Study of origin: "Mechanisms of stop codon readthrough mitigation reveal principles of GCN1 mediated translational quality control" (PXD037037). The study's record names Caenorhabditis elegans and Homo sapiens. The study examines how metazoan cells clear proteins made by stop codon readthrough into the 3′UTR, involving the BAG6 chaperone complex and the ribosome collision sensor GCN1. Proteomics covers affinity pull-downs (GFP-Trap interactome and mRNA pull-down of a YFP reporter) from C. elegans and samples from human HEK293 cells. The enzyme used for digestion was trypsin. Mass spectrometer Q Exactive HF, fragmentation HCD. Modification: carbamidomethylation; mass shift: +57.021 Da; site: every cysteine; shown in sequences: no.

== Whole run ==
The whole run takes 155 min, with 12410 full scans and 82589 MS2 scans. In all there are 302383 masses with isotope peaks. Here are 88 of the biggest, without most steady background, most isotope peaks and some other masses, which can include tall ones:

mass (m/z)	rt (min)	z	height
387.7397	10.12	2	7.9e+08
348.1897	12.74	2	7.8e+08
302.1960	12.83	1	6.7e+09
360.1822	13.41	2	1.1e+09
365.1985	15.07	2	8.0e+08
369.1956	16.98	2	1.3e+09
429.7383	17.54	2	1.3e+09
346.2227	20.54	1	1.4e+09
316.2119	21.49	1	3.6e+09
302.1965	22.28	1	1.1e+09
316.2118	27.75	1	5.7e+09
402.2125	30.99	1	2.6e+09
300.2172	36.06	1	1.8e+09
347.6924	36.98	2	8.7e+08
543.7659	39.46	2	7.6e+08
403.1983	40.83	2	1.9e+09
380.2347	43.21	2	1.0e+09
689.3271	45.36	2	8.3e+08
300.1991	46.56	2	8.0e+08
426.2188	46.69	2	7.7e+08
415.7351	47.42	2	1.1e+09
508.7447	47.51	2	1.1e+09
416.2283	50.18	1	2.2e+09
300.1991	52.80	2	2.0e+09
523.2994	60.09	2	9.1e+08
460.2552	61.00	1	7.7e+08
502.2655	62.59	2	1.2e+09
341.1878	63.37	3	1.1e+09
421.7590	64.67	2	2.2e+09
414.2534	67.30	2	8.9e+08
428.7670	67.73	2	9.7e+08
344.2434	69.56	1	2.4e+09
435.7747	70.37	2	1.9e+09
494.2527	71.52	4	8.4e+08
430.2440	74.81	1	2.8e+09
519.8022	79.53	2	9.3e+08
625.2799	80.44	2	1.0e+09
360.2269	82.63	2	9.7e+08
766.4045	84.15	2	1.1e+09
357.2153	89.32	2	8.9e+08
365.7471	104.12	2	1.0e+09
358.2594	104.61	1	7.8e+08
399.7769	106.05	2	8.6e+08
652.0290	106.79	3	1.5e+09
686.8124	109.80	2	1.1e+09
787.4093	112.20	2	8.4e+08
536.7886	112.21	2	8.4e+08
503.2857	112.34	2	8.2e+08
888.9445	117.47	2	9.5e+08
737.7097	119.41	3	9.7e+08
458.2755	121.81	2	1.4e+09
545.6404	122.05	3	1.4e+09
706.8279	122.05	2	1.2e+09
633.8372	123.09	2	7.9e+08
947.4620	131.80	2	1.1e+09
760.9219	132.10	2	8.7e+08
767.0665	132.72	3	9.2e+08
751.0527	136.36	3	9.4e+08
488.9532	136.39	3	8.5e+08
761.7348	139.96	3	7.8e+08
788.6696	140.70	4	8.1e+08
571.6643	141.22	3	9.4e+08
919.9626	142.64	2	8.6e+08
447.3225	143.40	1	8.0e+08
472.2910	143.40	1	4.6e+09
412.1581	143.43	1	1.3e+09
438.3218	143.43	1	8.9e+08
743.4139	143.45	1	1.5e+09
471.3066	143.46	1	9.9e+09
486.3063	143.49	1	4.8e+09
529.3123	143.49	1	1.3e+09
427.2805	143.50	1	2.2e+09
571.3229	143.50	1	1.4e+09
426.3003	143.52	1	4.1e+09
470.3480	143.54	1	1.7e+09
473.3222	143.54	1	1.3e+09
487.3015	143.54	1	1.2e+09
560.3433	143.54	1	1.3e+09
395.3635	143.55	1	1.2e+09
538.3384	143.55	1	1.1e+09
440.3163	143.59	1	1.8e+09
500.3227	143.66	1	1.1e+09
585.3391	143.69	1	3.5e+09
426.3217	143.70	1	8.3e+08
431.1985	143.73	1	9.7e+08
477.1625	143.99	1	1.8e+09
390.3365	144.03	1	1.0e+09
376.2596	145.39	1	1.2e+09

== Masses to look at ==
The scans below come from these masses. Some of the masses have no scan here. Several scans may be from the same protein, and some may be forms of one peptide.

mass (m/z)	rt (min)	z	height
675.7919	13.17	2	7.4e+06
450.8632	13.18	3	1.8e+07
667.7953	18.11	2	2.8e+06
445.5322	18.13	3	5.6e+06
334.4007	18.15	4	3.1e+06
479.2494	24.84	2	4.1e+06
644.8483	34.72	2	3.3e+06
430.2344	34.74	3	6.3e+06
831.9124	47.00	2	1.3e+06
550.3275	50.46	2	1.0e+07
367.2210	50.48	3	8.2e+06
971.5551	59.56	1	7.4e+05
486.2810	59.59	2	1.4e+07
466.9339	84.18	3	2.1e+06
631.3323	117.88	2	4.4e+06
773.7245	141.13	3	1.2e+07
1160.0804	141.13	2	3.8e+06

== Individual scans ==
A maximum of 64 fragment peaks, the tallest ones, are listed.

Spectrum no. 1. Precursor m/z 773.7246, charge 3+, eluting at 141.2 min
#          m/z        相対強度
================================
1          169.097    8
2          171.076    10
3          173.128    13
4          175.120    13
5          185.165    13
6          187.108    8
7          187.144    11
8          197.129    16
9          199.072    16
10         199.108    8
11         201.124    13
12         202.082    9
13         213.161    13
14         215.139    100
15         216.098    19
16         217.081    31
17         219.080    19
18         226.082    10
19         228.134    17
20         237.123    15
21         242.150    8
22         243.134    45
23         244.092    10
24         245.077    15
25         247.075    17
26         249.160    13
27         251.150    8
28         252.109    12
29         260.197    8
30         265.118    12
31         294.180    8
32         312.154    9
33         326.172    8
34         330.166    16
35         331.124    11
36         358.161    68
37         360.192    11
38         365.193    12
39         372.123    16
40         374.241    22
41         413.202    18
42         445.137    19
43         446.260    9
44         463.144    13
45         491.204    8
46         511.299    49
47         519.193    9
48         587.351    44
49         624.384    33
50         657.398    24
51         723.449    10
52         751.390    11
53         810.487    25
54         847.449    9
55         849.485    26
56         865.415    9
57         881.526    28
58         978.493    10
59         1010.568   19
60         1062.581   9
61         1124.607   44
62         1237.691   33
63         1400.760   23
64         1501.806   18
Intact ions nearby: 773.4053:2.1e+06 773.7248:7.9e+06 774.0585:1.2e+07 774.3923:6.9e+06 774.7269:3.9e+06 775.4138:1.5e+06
Peaks accounted for:
m/z 260.197: y2 +LK
m/z 374.241: y3 +N
m/z 511.299: y4 +H
m/z 624.384: y5 +L
m/z 723.449: y6 +V
m/z 810.487: y7 +S
m/z 881.526: y8 +A
m/z 1010.568: y9 +E
m/z 1124.607: y10 +N
m/z 1237.691: y11 +L
m/z 1400.760: y12 +Y
m/z 1501.806: y13 +T
m/z 243.134: b2 +IE
m/z 358.161: b3 +D
m/z 215.139: a2
m/z 330.166: a3
m/z 169.097: internal SV-H2O
m/z 185.165: internal VL-CO
m/z 187.108: internal SV
m/z 199.072: internal SE-H2O
m/z 213.161: internal VL
m/z 216.098: internal NE-CO
m/z 217.081: internal SE
m/z 219.080: internal MS
m/z 226.082: internal NE-H2O
m/z 228.134: internal LN
m/z 237.123: internal TY-CO
m/z 244.092: internal NE
m/z 245.077: internal ED
m/z 247.075: internal DM
m/z 251.150: internal LH
m/z 252.109: internal HN
m/z 265.118: internal TY
m/z 365.193: internal LHN
Putative peptide: IEDMSELTYLNEASVLHNLK
Chance of being right: 0.99
Protein: Myosin-11 (nmy-1, Q20641)

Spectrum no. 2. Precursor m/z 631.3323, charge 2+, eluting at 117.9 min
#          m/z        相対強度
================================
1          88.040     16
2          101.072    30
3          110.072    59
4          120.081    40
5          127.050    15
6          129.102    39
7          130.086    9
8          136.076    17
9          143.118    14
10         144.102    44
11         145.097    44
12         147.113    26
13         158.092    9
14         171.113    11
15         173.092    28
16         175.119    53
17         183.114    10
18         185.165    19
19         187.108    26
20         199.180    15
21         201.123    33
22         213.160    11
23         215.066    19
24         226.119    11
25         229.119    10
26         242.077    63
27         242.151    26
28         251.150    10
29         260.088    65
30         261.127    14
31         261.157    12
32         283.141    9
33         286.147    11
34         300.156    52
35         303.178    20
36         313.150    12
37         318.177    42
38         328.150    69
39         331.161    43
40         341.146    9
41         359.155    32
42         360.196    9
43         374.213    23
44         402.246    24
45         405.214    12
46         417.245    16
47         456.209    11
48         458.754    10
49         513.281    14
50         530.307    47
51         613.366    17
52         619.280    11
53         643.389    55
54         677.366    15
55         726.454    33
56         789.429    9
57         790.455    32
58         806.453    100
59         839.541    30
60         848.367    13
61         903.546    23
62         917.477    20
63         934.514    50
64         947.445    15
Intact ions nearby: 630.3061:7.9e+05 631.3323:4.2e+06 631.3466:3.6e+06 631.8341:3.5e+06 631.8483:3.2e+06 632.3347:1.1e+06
Peaks accounted for:
m/z 175.119: y1 +R
m/z 303.178: y2 +Q
m/z 402.246: y3 +V
m/z 530.307: y4 +Q
m/z 643.389: y5 +L
m/z 806.453: y6 +Y
m/z 934.514: y7 +Q
m/z 215.066: b2 +(ac)-GD
m/z 328.150: b3 +L
m/z 456.209: b4 +Q
m/z 158.092: y1-NH3
m/z 513.281: y4-NH3
m/z 789.429: y6-NH3
m/z 917.477: y7-NH3
m/z 300.156: a3
m/z 405.214: internal LQY
m/z 88.040: imm. D
m/z 101.072: imm. Q
m/z 136.076: imm. Y
Putative peptide: (ac)-GDLQYLQVQR
Chance of being right: 0.99
Protein: Myosin-11 (nmy-1, Q20641)
Apparently also in the isolation window: GSDVIIM(ox)LVGNK, 2+, precursor 631.35. Ions: y1 147.113, b3 260.088, y2 261.157, y3 318.177, b4 359.155, y4 417.245, y6 677.366, y7 790.455

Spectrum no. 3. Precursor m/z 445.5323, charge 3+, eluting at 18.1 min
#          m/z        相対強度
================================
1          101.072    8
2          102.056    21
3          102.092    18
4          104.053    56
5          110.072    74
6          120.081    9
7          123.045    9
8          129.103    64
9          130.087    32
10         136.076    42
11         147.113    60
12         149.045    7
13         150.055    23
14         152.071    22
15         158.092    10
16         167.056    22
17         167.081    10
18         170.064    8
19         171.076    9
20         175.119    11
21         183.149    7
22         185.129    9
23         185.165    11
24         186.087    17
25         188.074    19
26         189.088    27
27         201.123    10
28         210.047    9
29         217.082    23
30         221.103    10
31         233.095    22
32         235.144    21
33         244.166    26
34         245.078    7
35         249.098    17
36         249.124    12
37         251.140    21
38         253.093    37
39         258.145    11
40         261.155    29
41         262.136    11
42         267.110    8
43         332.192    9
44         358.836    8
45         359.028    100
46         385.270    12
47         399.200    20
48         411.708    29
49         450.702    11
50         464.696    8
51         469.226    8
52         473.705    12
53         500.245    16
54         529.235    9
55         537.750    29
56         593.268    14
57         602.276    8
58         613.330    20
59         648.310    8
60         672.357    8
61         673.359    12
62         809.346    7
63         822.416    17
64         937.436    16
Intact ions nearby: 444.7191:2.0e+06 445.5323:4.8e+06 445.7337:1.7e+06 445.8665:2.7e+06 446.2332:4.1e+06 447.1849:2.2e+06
Peaks accounted for:
m/z 147.113: y1 +K
m/z 822.416: y6
m/z 411.708: y6²⁺
m/z 937.436: y7 +D
m/z 469.226: y7²⁺
m/z 537.750: y8²⁺ +H
m/z 358.836: y8³⁺
m/z 602.276: y9²⁺ +E
m/z 129.103: y1-H2O
m/z 130.087: y1-NH3
m/z 258.145: y2-H2O
m/z 529.235: y8-NH3²⁺
m/z 593.268: y9-H2O²⁺
m/z 233.095: a2
m/z 102.056: imm. E
m/z 104.053: imm. M
m/z 110.072: imm. H
m/z 120.081: imm. F
Putative peptide: MEHDFRENEK
Chance of being right: 0.99
Protein: Myosin-11 (nmy-1, Q20641)

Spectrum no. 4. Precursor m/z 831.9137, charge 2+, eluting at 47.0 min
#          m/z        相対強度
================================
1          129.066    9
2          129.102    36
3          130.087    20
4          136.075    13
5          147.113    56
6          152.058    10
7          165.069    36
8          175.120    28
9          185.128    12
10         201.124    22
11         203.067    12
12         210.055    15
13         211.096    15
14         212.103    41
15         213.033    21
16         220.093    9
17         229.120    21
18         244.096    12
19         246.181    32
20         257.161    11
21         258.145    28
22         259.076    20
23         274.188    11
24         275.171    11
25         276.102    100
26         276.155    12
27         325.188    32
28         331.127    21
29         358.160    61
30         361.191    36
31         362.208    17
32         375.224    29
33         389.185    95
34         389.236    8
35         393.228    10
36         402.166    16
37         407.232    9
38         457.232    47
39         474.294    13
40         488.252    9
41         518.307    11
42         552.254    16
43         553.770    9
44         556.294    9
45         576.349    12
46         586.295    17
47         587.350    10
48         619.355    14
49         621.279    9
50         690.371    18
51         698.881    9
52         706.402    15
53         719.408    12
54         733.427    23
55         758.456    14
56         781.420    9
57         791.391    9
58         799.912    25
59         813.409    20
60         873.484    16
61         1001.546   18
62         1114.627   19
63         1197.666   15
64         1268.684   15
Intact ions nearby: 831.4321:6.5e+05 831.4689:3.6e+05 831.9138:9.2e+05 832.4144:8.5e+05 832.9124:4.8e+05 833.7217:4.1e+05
Peaks accounted for:
m/z 147.113: y1 +K
m/z 275.171: y2 +Q
m/z 758.456: y6
m/z 873.484: y7 +D
m/z 1001.546: y8 +Q
m/z 1114.627: y9 +L
m/z 203.067: b2 +SD
m/z 331.127: b3 +Q
m/z 402.166: b4 +A
m/z 129.102: y1-H2O
m/z 130.087: y1-NH3
m/z 257.161: y2-H2O
m/z 258.145: y2-NH3
m/z 1197.666: y10-CH4SO
m/z 799.912: precursor-CH4SO²⁺
Putative peptide: SDQAM(ox)LQDDRVIQK
Chance of being right: 0.99
Protein: Myosin-11 (nmy-1, Q20641)

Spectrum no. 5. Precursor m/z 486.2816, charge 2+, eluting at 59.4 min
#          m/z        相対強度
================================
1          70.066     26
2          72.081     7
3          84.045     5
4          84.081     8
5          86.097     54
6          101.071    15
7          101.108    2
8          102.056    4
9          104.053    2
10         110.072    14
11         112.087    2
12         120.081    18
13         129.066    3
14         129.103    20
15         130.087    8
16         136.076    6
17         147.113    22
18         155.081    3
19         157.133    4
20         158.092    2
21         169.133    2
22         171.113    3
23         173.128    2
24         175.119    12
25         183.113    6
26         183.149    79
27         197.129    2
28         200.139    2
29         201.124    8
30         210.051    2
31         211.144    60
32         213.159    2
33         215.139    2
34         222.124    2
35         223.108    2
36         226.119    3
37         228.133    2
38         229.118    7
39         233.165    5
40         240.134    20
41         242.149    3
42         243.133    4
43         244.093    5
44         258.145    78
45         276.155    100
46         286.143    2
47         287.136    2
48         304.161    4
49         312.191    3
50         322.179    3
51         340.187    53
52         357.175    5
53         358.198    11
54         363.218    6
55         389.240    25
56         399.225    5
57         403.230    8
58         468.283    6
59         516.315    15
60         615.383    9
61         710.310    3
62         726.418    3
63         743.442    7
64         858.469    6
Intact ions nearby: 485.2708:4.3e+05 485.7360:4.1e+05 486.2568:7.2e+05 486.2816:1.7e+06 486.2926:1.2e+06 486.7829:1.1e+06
Peaks accounted for:
m/z 175.119: y1 +R
m/z 304.161: y2 +E
m/z 403.230: y3 +V
m/z 516.315: y4 +I
m/z 615.383: y5 +V
m/z 743.442: y6 +Q
m/z 858.469: y7 +D
m/z 229.118: b2 +LD
m/z 357.175: b3 +Q
m/z 158.092: y1-NH3
m/z 287.136: y2-NH3
m/z 726.418: y6-NH3
m/z 363.218: y6-H2O²⁺
m/z 201.124: a2
m/z 72.081: imm. V
m/z 84.045: imm. E-H2O
m/z 86.097: imm. L/I
m/z 101.071: imm. Q
m/z 102.056: imm. E
m/z 112.087: imm. R-NH3
Putative peptide: LDQVIVER
Chance of being right: 0.99
Protein: Myosin-11 (nmy-1, Q20641)

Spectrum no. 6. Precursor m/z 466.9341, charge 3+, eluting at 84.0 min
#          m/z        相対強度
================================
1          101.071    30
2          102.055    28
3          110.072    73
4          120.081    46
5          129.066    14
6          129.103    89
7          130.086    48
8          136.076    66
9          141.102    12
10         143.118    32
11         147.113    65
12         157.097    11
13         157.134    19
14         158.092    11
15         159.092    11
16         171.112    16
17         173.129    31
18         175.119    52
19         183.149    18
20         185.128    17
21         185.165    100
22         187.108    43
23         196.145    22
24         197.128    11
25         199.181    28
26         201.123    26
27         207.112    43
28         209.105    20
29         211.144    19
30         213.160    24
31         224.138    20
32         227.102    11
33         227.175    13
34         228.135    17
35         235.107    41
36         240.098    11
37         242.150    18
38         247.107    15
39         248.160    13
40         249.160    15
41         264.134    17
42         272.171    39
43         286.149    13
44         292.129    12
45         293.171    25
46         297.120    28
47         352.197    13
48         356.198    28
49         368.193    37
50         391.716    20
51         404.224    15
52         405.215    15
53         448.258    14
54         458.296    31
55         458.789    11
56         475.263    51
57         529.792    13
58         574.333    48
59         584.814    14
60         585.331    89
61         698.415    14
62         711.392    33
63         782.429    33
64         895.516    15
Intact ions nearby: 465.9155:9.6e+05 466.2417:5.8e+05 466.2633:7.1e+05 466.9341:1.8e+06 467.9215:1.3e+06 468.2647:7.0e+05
Peaks accounted for:
m/z 175.119: y1 +R
m/z 404.224: y4 +GAT
m/z 475.263: y5 +A
m/z 574.333: y6 +V
m/z 711.392: y7 +H
m/z 356.198: y7²⁺
m/z 782.429: y8 +A
m/z 391.716: y8²⁺
m/z 895.516: y9 +L
m/z 448.258: y9²⁺
m/z 529.792: y10²⁺ +Y
m/z 213.160: b2 +VI
m/z 158.092: y1-NH3
m/z 584.814: y11-H2O²⁺
m/z 185.165: a2
m/z 228.135: internal VAG
m/z 405.215: internal IQY
m/z 101.071: imm. Q
m/z 110.072: imm. H
m/z 136.076: imm. Y
Putative peptide: VIQYLAHVAGATR
Chance of being right: 0.99
Protein: Myosin-11 (nmy-1, Q20641)

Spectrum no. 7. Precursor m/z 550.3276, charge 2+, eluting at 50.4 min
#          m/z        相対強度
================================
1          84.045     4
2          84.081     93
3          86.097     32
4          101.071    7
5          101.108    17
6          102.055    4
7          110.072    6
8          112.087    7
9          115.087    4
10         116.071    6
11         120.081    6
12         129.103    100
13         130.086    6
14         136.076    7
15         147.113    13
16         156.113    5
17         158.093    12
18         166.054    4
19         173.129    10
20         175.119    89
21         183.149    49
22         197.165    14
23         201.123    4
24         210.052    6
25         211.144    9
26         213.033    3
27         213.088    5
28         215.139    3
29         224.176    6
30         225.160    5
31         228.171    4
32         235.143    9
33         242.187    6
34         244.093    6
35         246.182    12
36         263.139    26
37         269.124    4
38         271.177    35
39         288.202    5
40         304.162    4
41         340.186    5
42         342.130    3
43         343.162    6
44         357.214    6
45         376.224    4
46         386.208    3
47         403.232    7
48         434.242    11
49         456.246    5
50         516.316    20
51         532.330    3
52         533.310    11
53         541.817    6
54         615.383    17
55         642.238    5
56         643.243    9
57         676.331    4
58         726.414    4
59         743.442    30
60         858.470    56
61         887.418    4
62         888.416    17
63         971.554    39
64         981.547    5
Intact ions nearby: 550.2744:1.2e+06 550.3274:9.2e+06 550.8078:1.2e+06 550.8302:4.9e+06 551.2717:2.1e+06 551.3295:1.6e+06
Against scan 5, this peptide measures about 128.09 Da heavier. Shared peaks include that scan's y1, y2, y3, y4, y5, y6 and y7. Shifted by that mass: scan 5's b2 to 357.214 (b3 here).
Peaks accounted for:
m/z 175.119: y1 +R
m/z 304.162: y2 +E
m/z 403.232: y3 +V
m/z 516.316: y4 +I
m/z 615.383: y5 +V
m/z 743.442: y6 +Q
m/z 858.470: y7 +D
m/z 971.554: y8 +L
m/z 242.187: b2 +KL
m/z 357.214: b3 +D
m/z 158.093: y1-NH3
m/z 386.208: y3-NH3
m/z 726.414: y6-NH3
m/z 224.176: b2-H2O
m/z 225.160: b2-NH3
m/z 340.186: b3-NH3
m/z 101.108: a1
m/z 541.817: precursor-NH3²⁺
m/z 343.162: internal DQV
m/z 456.246: internal LDQV
m/z 84.045: imm. E-H2O
m/z 84.081: imm. K-NH3
m/z 86.097: imm. L/I
m/z 101.071: imm. Q
m/z 102.055: imm. E
m/z 112.087: imm. R-NH3
Putative peptide: KLDQVIVER
Chance of being right: 0.99
Protein: Myosin-11 (nmy-1, Q20641)

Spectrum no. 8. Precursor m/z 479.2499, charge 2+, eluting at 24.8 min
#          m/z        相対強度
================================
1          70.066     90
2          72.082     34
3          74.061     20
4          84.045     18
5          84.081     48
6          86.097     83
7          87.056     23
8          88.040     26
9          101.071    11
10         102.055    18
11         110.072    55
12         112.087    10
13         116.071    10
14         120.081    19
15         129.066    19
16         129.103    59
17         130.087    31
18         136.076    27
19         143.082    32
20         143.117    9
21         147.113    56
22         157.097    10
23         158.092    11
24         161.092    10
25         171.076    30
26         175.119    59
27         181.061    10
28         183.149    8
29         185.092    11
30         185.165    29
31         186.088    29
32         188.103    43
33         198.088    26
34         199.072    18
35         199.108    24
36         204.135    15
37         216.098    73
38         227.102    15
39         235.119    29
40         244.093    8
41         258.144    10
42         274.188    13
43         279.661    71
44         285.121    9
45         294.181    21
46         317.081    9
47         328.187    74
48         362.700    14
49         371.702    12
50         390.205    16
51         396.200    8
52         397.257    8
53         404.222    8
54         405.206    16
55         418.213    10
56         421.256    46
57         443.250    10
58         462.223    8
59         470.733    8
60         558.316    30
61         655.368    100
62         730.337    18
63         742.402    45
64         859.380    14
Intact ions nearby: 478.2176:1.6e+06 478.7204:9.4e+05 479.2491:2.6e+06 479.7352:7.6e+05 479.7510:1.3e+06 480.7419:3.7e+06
Peaks accounted for:
m/z 175.119: y1 +R
m/z 274.188: y2 +V
m/z 421.256: y3 +F
m/z 558.316: y4 +H
m/z 279.661: y4²⁺
m/z 655.368: y5 +P
m/z 328.187: y5²⁺
m/z 742.402: y6 +S
m/z 371.702: y6²⁺
m/z 216.098: b2 +NT
m/z 158.092: y1-NH3
m/z 362.700: y6-H2O²⁺
m/z 198.088: b2-H2O
m/z 199.072: b2-NH3
m/z 285.121: b3-H2O
m/z 87.056: a1
m/z 188.103: a2
m/z 470.733: precursor-NH3²⁺
m/z 157.097: internal SP-CO
m/z 185.092: internal SP
m/z 235.119: internal PH
m/z 70.066: imm. P
m/z 72.082: imm. V
m/z 74.061: imm. T
m/z 110.072: imm. H
m/z 112.087: imm. R-NH3
m/z 120.081: imm. F
Putative peptide: NTSPHFVR
Chance of being right: 0.99
Protein: Myosin-11 (nmy-1, Q20641)

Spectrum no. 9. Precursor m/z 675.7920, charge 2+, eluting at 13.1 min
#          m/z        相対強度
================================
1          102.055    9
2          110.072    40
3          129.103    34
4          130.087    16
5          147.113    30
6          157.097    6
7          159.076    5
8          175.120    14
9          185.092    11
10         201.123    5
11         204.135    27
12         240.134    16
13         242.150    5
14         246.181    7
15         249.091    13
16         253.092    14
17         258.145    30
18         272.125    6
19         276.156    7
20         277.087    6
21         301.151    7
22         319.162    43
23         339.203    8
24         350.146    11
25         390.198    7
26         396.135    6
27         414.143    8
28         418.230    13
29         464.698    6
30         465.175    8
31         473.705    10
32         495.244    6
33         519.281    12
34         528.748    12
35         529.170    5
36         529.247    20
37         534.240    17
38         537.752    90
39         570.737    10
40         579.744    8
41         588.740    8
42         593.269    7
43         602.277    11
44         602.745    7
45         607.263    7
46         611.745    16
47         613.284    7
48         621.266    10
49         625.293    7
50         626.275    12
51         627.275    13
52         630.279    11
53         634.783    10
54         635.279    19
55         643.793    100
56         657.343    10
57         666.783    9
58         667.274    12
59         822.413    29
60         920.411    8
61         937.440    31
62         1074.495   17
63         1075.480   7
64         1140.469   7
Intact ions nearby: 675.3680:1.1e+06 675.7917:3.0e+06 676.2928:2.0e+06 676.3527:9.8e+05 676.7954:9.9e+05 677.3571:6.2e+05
Compared with scan 3, this peptide measures about 15.99 Da heavier. The peaks in common include scan 3's y1, y6, y7, y8²⁺ and y9²⁺.
Peaks accounted for:
m/z 147.113: y1 +K
m/z 276.156: y2 +E
m/z 390.198: y3 +N
m/z 822.413: y6 +FRE
m/z 937.440: y7 +D
m/z 1074.495: y8 +H
m/z 537.752: y8²⁺
m/z 602.277: y9²⁺ +E
m/z 277.087: b2 +M(ox)E
m/z 414.143: b3 +H
m/z 529.170: b4 +D
m/z 602.745: b9²⁺
m/z 129.103: y1-H2O
m/z 130.087: y1-NH3
m/z 258.145: y2-H2O
m/z 920.411: y7-NH3
m/z 528.748: y8-H2O²⁺
m/z 529.247: y8-NH3²⁺
m/z 593.269: y9-H2O²⁺
m/z 350.146: b3-CH4SO
m/z 396.135: b3-H2O
m/z 465.175: b4-CH4SO
m/z 1140.469: b9-CH4SO
m/z 249.091: a2
m/z 643.793: precursor-CH4SO²⁺
m/z 666.783: precursor-H2O²⁺
m/z 667.274: precursor-NH3²⁺
m/z 253.092: internal HD
m/z 102.055: imm. E
m/z 110.072: imm. H
Putative peptide: M(ox)EHDFRENEK
Chance of being right: 0.99
Protein: Myosin-11 (nmy-1, Q20641)

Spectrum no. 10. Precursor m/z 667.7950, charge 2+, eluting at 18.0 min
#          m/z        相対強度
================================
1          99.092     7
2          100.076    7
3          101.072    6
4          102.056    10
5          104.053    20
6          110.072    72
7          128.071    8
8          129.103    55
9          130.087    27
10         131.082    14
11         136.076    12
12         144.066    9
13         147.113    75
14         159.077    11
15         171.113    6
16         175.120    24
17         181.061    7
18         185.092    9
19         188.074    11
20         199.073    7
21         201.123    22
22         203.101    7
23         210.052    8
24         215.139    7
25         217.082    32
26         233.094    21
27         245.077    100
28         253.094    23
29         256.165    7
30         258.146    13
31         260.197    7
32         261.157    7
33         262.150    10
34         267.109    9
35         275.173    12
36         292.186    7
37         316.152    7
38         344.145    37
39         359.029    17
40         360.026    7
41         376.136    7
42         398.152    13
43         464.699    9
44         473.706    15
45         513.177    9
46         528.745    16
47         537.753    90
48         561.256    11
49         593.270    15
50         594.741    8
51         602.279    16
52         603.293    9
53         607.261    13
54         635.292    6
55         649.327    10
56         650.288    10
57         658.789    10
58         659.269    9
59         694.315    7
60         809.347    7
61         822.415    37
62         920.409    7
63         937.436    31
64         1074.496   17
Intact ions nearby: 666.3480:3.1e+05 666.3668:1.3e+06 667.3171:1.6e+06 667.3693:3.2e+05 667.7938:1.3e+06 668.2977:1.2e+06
Same neutral mass as scan 3, in a different charge state and at about the same time. Recurring here: scan 3's y1, y6, y7, y8²⁺ and y9²⁺.
Peaks accounted for:
m/z 147.113: y1 +K
m/z 822.415: y6
m/z 937.436: y7 +D
m/z 1074.496: y8 +H
m/z 537.753: y8²⁺
m/z 602.279: y9²⁺ +E
m/z 398.152: b3 +MEH
m/z 513.177: b4 +D
m/z 594.741: b9²⁺
m/z 129.103: y1-H2O
m/z 130.087: y1-NH3
m/z 258.146: y2-H2O
m/z 920.409: y7-NH3
m/z 528.745: y8-H2O²⁺
m/z 593.270: y9-H2O²⁺
m/z 233.094: a2
m/z 658.789: precursor-H2O²⁺
m/z 253.094: internal HD
m/z 267.109: internal EH
m/z 102.056: imm. E
m/z 104.053: imm. M
m/z 110.072: imm. H
Putative peptide: MEHDFRENEK
Chance of being right: 0.99
Protein: Myosin-11 (nmy-1, Q20641)

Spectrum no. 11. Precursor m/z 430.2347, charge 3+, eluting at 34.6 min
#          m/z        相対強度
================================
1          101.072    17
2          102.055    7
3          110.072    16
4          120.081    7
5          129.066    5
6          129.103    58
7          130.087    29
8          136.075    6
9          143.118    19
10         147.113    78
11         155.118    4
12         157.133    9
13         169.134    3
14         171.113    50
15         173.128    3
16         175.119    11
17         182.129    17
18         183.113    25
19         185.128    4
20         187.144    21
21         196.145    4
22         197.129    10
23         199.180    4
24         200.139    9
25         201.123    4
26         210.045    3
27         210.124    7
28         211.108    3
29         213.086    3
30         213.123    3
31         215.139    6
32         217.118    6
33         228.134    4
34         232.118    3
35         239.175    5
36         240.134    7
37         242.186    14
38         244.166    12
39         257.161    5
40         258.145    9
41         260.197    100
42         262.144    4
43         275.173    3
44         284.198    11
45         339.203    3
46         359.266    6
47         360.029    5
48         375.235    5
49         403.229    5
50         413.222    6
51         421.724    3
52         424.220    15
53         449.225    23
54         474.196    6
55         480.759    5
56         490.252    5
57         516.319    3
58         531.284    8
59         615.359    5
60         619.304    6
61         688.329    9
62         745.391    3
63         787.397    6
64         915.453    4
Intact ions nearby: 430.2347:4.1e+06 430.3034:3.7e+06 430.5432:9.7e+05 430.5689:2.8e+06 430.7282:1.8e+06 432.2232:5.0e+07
Peaks accounted for:
m/z 147.113: y1 +K
m/z 275.173: y2 +Q
m/z 424.220: y7²⁺
m/z 480.759: y8²⁺ +I
m/z 531.284: y9²⁺ +T
m/z 228.134: b2 +QV
m/z 915.453: b8
m/z 129.103: y1-H2O
m/z 130.087: y1-NH3
m/z 257.161: y2-H2O
m/z 258.145: y2-NH3
m/z 210.124: b2-H2O
m/z 211.108: b2-NH3
m/z 449.225: b8-H2O²⁺
m/z 101.072: a1
m/z 200.139: a2
m/z 474.196: internal SRDD
Putative peptide: QVTISRDDVQK
Chance of being right: 0.99
Protein: Myosin-11 (nmy-1, Q20641)

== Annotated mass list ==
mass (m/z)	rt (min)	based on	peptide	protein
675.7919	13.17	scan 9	M(ox)EHDFRENEK	nmy-1
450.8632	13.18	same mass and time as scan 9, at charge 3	M(ox)EHDFRENEK	nmy-1
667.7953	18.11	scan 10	MEHDFRENEK	nmy-1
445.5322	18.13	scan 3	MEHDFRENEK	nmy-1
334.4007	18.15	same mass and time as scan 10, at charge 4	MEHDFRENEK	nmy-1
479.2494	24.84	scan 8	NTSPHFVR	nmy-1
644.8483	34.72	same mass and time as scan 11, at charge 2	QVTISRDDVQK	nmy-1
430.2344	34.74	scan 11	QVTISRDDVQK	nmy-1
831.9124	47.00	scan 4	SDQAM(ox)LQDDRVIQK	nmy-1
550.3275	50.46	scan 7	KLDQVIVER	nmy-1
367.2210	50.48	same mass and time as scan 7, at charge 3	KLDQVIVER	nmy-1
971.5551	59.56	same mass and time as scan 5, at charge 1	LDQVIVER	nmy-1
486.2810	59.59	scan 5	LDQVIVER	nmy-1
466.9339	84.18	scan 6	VIQYLAHVAGATR	nmy-1
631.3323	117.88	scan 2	(ac)-GDLQYLQVQR	nmy-1
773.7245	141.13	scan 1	IEDMSELTYLNEASVLHNLK	nmy-1
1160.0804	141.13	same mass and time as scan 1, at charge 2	IEDMSELTYLNEASVLHNLK	nmy-1

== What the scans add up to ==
- Scans 1, 2, 3, 4, 5, 6, 7, 8, 9, 10 and 11: 9 peptides of Myosin-11 (nmy-1, Q20641). These scans cover residues 2-11, 61-71, 80-99, 184-196, 374-387, 669-676 and 870-888 of its 1963 residues.